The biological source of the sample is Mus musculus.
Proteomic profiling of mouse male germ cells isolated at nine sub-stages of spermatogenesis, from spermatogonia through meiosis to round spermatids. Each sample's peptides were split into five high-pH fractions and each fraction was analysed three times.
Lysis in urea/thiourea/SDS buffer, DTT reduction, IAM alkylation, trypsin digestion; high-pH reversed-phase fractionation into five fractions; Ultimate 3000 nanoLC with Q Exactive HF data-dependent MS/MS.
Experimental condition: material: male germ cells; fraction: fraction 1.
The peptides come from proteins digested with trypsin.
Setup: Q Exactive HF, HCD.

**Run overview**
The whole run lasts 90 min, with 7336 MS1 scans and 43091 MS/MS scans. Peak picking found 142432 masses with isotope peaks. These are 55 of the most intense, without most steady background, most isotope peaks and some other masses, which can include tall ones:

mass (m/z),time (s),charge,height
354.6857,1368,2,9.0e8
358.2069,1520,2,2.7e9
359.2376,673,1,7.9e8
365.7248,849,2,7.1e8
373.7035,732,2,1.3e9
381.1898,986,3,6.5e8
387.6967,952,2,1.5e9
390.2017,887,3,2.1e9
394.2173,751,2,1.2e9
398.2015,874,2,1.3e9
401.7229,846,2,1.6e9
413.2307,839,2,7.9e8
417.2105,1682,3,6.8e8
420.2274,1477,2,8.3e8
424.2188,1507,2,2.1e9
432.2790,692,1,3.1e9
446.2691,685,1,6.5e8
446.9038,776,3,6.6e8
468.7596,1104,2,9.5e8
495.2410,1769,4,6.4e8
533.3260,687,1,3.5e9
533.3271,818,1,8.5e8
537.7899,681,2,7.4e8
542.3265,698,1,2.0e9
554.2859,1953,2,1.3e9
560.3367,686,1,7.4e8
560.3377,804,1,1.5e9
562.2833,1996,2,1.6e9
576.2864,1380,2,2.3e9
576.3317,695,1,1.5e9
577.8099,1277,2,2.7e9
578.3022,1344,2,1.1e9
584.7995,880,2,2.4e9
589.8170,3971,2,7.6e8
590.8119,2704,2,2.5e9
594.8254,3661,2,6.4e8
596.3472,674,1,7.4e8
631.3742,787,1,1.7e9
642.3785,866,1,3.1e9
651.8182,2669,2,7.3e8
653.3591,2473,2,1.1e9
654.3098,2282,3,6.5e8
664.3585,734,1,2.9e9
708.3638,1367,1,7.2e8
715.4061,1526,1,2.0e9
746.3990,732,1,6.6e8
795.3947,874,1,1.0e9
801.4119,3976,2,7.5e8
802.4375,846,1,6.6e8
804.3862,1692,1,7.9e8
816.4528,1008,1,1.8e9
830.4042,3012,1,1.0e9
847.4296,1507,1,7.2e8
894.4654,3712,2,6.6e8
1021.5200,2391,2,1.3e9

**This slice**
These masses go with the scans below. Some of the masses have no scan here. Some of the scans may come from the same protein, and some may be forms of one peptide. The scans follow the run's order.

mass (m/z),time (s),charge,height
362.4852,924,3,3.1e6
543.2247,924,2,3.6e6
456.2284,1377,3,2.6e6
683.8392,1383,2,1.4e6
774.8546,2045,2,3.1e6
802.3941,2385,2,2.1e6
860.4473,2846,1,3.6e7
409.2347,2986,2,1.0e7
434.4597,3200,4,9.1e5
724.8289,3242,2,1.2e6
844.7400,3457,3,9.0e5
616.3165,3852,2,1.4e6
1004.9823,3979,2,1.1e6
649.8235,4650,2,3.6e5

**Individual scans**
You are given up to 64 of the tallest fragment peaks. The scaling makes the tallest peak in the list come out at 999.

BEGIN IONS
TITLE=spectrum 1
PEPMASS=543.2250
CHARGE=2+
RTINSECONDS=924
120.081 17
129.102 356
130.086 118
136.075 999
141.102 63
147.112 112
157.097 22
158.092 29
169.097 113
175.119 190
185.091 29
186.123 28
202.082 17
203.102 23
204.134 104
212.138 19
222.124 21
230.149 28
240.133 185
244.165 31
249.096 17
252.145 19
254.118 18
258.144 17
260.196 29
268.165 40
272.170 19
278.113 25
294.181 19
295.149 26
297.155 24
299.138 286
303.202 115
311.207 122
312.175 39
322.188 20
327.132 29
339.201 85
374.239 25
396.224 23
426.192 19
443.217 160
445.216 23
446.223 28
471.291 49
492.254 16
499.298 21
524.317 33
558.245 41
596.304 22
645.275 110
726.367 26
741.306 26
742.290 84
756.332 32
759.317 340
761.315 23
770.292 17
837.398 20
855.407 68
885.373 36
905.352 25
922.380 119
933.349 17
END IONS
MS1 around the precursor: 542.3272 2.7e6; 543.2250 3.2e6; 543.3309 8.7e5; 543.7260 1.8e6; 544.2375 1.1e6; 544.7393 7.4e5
Explained peaks: [(136.075, "Y immonium"), (158.092, "y1-NH3"), (175.119, "y1"), (202.082, "internal NS"), (278.113, "internal YN"), (295.149, "y2-NH3"), (299.138, "a2"), (312.175, "y2"), (327.132, "b2"), (426.192, "y3-NH3"), (443.217, "y3"), (558.245, "y4"), (645.275, "y5"), (741.306, "y6-H2O"), (742.290, "y6-NH3"), (759.317, "y6"), (905.352, "y7-NH3"), (922.380, "y7")]
Leading candidate: YYNSDMHR, probability 99%
Source protein: Spermidine synthase (Srm, Q64674)

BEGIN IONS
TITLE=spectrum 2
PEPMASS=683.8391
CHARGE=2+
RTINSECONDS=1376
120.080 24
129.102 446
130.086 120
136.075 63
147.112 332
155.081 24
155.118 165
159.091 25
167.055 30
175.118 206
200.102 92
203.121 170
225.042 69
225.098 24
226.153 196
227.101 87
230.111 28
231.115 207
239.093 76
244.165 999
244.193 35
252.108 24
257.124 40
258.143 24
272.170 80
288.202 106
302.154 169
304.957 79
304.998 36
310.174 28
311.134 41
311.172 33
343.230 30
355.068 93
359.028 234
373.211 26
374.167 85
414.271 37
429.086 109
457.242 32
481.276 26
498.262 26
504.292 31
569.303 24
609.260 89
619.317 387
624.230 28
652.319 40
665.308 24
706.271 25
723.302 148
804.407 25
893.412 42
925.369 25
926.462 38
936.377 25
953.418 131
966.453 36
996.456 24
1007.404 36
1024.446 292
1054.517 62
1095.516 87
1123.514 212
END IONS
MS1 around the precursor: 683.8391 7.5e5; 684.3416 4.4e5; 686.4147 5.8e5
Explained peaks: [(129.102, "y1-H2O"), (130.086, "y1-NH3"), (147.112, "y1"), (203.121, "a2"), (226.153, "y2-H2O"), (231.115, "b2"), (244.165, "y2"), (252.108, "internal NH"), (302.154, "b3"), (343.230, "y3"), (414.271, "y4"), (652.319, "b6"), (936.377, "b9-NH3"), (953.418, "b9"), (966.453, "y9"), (996.456, "a10"), (1024.446, "b10"), (1095.516, "a11"), (1123.514, "b11")]
Leading candidate: VMAVNHGEDAVPK, probability 99%
Source protein: Late secretory pathway protein AVL9 homolog (Avl9, Q80U56)
Probable second peptide in the scan: GAALQQTQAPEPR (2+, m/z 683.85): y1 175.118, b3 200.102, y2 272.170, y4 498.262, b6 569.303, y8 926.462, y9 1054.517

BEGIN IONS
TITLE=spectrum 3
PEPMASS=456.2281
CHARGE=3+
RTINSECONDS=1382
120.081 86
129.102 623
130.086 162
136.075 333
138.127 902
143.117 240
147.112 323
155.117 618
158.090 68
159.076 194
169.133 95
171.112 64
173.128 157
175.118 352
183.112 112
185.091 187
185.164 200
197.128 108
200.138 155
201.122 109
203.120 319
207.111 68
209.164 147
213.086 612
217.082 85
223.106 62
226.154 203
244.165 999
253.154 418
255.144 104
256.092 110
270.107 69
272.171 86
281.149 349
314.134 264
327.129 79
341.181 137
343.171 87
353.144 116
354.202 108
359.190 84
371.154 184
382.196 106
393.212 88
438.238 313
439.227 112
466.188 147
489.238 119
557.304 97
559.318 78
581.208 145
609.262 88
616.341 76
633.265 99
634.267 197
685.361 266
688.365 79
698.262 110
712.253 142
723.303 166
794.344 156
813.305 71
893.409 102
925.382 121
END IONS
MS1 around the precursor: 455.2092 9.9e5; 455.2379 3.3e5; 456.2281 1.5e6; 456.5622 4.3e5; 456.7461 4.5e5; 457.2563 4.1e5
Explained peaks: [(129.102, "y1-H2O"), (130.086, "y1-NH3"), (147.112, "y1"), (203.120, "a2"), (226.154, "y2-H2O"), (244.165, "y2")]
Leading candidate: VMAVNHGEDAVPK, probability 60%
Source protein: Late secretory pathway protein AVL9 homolog (Avl9, Q80U56), if the peptide is right

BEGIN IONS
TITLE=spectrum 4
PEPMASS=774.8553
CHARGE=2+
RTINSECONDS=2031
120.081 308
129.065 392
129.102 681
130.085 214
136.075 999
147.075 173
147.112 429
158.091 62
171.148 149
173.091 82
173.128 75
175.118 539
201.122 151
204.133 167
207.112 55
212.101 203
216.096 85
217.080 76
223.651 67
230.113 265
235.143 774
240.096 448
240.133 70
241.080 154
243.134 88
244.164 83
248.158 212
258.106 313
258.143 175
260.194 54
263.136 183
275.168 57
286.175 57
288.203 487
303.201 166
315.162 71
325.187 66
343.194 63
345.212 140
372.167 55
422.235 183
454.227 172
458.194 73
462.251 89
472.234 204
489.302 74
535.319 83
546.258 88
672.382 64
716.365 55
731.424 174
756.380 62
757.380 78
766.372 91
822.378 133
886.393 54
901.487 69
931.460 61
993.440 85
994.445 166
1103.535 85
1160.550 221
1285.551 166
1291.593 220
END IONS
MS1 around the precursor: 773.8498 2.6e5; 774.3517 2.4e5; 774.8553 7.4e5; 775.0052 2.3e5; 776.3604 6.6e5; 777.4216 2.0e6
Explained peaks: [(120.081, "F immonium"), (129.102, "y1-H2O"), (130.085, "y1-NH3"), (147.112, "y1"), (230.113, "a2"), (240.096, "b2-H2O"), (241.080, "b2-NH3"), (258.106, "b2"), (258.143, "y2-NH3"), (275.168, "y2"), (422.235, "y3"), (535.319, "y4"), (672.382, "y5"), (901.487, "y7"), (1103.535, "y9"), (1160.550, "y10"), (1291.593, "y11")]
Leading candidate: EQMGSDQTHLFQK, probability 99%
Source protein: Late secretory pathway protein AVL9 homolog (Avl9, Q80U56)

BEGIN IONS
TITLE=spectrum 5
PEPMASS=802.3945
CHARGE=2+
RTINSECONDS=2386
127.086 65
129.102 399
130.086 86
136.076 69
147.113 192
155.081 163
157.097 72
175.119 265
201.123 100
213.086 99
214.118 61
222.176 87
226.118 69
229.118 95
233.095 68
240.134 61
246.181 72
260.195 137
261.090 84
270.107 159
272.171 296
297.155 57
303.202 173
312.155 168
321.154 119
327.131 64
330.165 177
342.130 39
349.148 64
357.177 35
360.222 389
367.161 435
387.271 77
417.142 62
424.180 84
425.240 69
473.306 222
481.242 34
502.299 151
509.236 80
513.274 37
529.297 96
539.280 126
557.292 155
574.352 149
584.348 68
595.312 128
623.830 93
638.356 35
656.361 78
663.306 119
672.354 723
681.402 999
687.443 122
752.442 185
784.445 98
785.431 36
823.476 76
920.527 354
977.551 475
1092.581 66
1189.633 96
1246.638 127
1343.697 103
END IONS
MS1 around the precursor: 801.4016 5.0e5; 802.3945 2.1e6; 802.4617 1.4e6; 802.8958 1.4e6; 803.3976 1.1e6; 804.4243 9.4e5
Explained peaks: [(127.086, "internal PG-CO"), (155.081, "internal PG"), (175.119, "y1"), (213.086, "internal PD"), (226.118, "internal GPA"), (233.095, "a2"), (240.134, "internal PAA"), (261.090, "b2"), (270.107, "internal GPD"), (297.155, "internal GPAA"), (327.131, "internal GPDG"), (367.161, "internal PGPD"), (424.180, "internal PGPDG"), (509.236, "internal PDGPAA"), (584.348, "y6"), (595.312, "y13²⁺"), (623.830, "y14²⁺"), (672.354, "y15²⁺"), (681.402, "y7"), (752.442, "y8"), (823.476, "y9"), (920.527, "y10"), (977.551, "y11"), (1092.581, "y12"), (1189.633, "y13"), (1246.638, "y14"), (1343.697, "y15")]
Leading candidate: MEPGPDGPAAPGPAAIR, probability 99%
Source protein: Spermidine synthase (Srm, Q64674)

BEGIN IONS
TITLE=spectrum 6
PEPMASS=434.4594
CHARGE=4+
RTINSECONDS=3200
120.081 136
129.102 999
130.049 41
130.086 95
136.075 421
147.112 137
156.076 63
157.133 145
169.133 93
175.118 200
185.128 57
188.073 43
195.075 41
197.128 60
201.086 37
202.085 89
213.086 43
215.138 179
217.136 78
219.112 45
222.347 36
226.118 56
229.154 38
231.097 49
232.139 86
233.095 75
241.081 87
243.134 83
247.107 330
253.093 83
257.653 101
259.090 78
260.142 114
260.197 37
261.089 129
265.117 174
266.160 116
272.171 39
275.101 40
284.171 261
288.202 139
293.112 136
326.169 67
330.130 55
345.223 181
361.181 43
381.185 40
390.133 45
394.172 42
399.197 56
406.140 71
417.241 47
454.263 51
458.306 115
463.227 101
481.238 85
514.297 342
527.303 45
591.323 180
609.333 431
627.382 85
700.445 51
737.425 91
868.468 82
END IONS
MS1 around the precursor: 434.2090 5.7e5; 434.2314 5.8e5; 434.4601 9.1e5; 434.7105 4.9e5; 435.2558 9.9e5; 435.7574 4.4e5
Explained peaks: [(129.102, "y1-H2O"), (130.086, "y1-NH3"), (136.075, "Y immonium"), (147.112, "y1"), (265.117, "a2"), (266.160, "y2-H2O"), (275.101, "b2-H2O"), (284.171, "y2"), (293.112, "b2"), (326.169, "internal PLD"), (330.130, "internal EEA"), (361.181, "y12⁴⁺"), (381.185, "y3-H2O"), (390.133, "internal MEE"), (399.197, "y3"), (406.140, "b3-H2O"), (454.263, "internal KPLD"), (463.227, "internal PLDH"), (481.238, "y12³⁺"), (591.323, "y10²⁺"), (609.333, "y5"), (737.425, "y6"), (868.468, "y7")]
Leading candidate: EYMEEAIMKPLDHK as its M+1 isotope, probability 99%
Source protein: 6-pyruvoyl tetrahydrobiopterin synthase (Pts, Q9R1Z7)

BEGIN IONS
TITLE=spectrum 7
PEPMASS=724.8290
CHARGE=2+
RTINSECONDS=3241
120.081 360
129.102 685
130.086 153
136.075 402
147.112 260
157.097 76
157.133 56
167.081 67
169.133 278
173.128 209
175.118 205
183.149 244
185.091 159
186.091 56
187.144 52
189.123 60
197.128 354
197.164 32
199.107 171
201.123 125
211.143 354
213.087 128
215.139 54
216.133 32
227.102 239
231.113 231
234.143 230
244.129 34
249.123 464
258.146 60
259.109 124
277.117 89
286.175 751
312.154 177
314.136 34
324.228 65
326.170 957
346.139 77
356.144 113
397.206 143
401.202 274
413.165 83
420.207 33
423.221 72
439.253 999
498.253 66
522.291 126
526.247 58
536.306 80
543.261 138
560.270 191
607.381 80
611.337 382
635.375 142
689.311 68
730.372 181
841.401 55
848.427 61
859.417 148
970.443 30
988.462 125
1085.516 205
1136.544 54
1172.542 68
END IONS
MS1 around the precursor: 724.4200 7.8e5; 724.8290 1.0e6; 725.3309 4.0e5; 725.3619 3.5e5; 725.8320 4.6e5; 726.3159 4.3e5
Explained peaks: [(120.081, "F immonium"), (129.102, "y1-H2O"), (130.086, "y1-NH3"), (136.075, "Y immonium"), (147.112, "y1"), (216.133, "y2-H2O"), (234.143, "y2"), (249.123, "a2"), (259.109, "b2-H2O"), (277.117, "b2"), (314.136, "internal SPE"), (346.139, "b3-H2O"), (356.144, "internal PEE"), (397.206, "y3"), (413.165, "internal PEEG"), (526.247, "internal PEEGL"), (543.261, "y9²⁺"), (560.270, "y4"), (689.311, "internal PEEGLY"), (730.372, "y6"), (841.401, "y7-H2O"), (859.417, "y7"), (970.443, "y8-H2O"), (988.462, "y8"), (1085.516, "y9"), (1172.542, "y10")]
Leading candidate: EFSPEEGLYYSK, probability 99%
Source protein: Erythroid differentiation-related factor 1 (Edrf1, Q6GQV7)

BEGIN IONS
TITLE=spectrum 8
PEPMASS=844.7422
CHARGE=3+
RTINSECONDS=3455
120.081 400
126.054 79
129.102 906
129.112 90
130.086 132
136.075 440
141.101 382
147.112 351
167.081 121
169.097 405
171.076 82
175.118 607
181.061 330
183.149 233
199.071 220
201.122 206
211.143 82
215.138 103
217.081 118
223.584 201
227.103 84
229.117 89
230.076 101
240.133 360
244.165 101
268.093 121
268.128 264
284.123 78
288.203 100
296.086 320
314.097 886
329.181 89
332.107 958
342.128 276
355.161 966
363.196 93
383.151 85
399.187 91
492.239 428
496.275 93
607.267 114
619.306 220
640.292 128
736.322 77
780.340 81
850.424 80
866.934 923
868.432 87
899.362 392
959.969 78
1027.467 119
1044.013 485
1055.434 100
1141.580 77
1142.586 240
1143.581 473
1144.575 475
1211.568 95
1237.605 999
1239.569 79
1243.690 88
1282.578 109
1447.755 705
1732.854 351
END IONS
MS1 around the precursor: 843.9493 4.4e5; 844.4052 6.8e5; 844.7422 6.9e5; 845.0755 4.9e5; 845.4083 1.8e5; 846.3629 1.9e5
Explained peaks: [(129.112, "R immonium"), (136.075, "Y immonium"), (141.101, "internal PA-CO"), (169.097, "internal PA"), (175.118, "y1"), (183.149, "internal LP-CO"), (199.071, "b2-H2O"), (201.122, "internal DL-CO"), (211.143, "internal LP"), (217.081, "b2"), (229.117, "internal DL"), (240.133, "internal PAA"), (284.123, "internal ADP"), (314.097, "b3-H2O"), (332.107, "b3"), (355.161, "internal PAAD"), (363.196, "y3"), (492.239, "y4"), (496.275, "internal PSTPI"), (607.267, "y5"), (619.306, "y10²⁺"), (866.934, "y15²⁺"), (899.362, "y7"), (959.969, "y17²⁺"), (1027.467, "y8"), (1044.013, "y19²⁺"), (1237.605, "y10"), (1447.755, "y12"), (1732.854, "y15")]
Leading candidate: ESDLPAADPSTPIPLKYEDESTR as its M+1 isotope, probability 99%
Source protein: Erythroid differentiation-related factor 1 (Edrf1, Q6GQV7)

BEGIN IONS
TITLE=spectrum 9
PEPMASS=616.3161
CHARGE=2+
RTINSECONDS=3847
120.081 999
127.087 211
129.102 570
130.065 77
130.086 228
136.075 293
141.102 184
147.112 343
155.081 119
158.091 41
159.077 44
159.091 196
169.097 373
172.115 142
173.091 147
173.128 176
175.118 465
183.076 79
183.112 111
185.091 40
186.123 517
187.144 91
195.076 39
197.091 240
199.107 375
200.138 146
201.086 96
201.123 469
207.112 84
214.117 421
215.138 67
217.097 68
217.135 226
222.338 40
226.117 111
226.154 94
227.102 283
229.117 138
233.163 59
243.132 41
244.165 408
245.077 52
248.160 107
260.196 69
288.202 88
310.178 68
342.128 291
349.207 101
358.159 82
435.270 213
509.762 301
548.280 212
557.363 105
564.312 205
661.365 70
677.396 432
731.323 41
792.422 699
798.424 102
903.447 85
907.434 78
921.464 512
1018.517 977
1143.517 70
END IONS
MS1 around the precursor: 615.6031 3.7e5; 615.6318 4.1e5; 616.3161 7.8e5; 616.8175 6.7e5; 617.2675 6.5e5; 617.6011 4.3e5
Explained peaks: [(120.081, "F immonium"), (158.091, "y1-NH3"), (175.118, "y1"), (186.123, "a2"), (197.091, "b2-NH3"), (199.107, "internal PE-CO"), (201.123, "internal DL-CO"), (214.117, "b2"), (215.138, "internal LE-CO"), (227.102, "internal PE"), (229.117, "internal DL"), (243.132, "internal LE"), (245.077, "internal ED"), (288.202, "y2"), (342.128, "internal PED"), (358.159, "internal EDL"), (435.270, "y3"), (509.762, "y8²⁺"), (564.312, "y4"), (677.396, "y5"), (731.323, "internal PEDLEF"), (792.422, "y6"), (903.447, "y7-H2O"), (921.464, "y7"), (1018.517, "y8")]
Leading candidate: VNPEDLEFIR, probability 99%
Source protein: TBC1 domain family member 25 (Tbc1d25, A1A5B6)

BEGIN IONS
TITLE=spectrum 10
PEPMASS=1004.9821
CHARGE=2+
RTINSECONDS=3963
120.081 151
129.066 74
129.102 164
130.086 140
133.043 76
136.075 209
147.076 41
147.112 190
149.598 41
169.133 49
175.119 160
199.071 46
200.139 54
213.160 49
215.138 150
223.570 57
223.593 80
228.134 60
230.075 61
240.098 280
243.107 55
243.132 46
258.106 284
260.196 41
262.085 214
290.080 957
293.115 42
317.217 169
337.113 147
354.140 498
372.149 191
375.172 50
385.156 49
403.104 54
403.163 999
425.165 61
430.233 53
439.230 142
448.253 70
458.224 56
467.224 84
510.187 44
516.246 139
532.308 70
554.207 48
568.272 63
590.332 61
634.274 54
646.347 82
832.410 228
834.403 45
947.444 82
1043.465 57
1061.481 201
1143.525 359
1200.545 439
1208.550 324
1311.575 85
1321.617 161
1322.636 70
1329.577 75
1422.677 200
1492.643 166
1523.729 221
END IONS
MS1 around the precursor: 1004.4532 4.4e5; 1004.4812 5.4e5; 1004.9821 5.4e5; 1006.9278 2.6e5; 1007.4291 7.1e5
Explained peaks: [(120.081, "F immonium"), (129.102, "y1-H2O"), (130.086, "y1-NH3"), (147.112, "y1"), (240.098, "b2-H2O"), (258.106, "b2"), (260.196, "y2"), (317.217, "y3"), (354.140, "b3-H2O"), (372.149, "b3"), (467.224, "b4-H2O"), (532.308, "y5"), (568.272, "b5-H2O"), (646.347, "y6"), (832.410, "y8"), (947.444, "y9"), (1043.465, "y10-H2O"), (1061.481, "y10"), (1208.550, "y11"), (1321.617, "y12"), (1422.677, "y13"), (1523.729, "y14")]
Leading candidate: EQNLTTLFNDGENSQGLK as its M+1 isotope, probability 99%
Source protein: Erythroid differentiation-related factor 1 (Edrf1, Q6GQV7)

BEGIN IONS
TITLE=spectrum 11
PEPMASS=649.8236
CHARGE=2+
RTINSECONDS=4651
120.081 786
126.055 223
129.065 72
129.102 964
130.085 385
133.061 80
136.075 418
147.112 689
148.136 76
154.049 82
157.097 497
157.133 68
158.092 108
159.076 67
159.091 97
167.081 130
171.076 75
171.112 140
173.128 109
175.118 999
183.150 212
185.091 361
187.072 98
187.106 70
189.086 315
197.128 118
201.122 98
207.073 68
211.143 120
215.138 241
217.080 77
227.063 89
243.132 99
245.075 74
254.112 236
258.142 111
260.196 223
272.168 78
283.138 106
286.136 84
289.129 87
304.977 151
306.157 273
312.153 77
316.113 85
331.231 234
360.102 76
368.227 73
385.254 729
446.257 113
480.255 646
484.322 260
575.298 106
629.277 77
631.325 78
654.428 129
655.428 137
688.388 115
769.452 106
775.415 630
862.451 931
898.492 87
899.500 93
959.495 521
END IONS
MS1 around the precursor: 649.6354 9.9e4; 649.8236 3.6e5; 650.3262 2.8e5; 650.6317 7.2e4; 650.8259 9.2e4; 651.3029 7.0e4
Explained peaks: [(129.102, "y1-H2O"), (130.085, "y1-NH3"), (147.112, "y1"), (227.063, "b2"), (260.196, "y2"), (312.153, "a3"), (316.113, "internal EDA"), (331.231, "y3"), (446.257, "y4"), (480.255, "y9²⁺"), (575.298, "y5"), (629.277, "internal PSSLED"), (688.388, "y6"), (775.415, "y7"), (862.451, "y8"), (959.495, "y9")]
Leading candidate: (pyro)-QDIPSSLEDALK, probability 99%
Source protein: Kinetochore-associated protein 1 (Kntc1, Q8C3Y4)

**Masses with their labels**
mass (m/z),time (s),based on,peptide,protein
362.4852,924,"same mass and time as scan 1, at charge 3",YYNSDMHR,Srm
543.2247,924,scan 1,YYNSDMHR,Srm
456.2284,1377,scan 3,VMAVNHGEDAVPK (uncertain),"Avl9, if the peptide is right"
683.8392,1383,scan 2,VMAVNHGEDAVPK,Avl9
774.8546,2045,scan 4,EQMGSDQTHLFQK,Avl9
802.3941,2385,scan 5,MEPGPDGPAAPGPAAIR,Srm
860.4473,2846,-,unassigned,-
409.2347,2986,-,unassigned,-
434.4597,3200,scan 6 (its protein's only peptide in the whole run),EYMEEAIMKPLDHK as its M+1 isotope,Pts (rests on one peptide)
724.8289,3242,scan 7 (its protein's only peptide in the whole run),EFSPEEGLYYSK,Edrf1 (rests on one peptide)
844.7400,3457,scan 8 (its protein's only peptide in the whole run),ESDLPAADPSTPIPLKYEDESTR as its M+1 isotope,Edrf1 (rests on one peptide)
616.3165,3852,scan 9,VNPEDLEFIR,Tbc1d25
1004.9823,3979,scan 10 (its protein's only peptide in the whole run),EQNLTTLFNDGENSQGLK as its M+1 isotope,Edrf1 (rests on one peptide)
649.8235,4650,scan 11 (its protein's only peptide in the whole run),(pyro)-QDIPSSLEDALK,Kntc1 (rests on one peptide)

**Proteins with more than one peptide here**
- Scans 1 and 5: 2 peptides of Spermidine synthase (Srm, Q64674). These scans cover residues 1-17 and 278-285 of its 302 residues.
- Scans 2 and 4: 2 peptides of Late secretory pathway protein AVL9 homolog (Avl9, Q80U56). These scans cover residues 280-292 and 349-361 of its 649 residues. Scan 3 may belong here too.
- Scans 7, 8 and 10: 3 peptides of Erythroid differentiation-related factor 1 (Edrf1, Q6GQV7). These scans cover residues 284-301, 622-644 and 927-938 of its 1239 residues.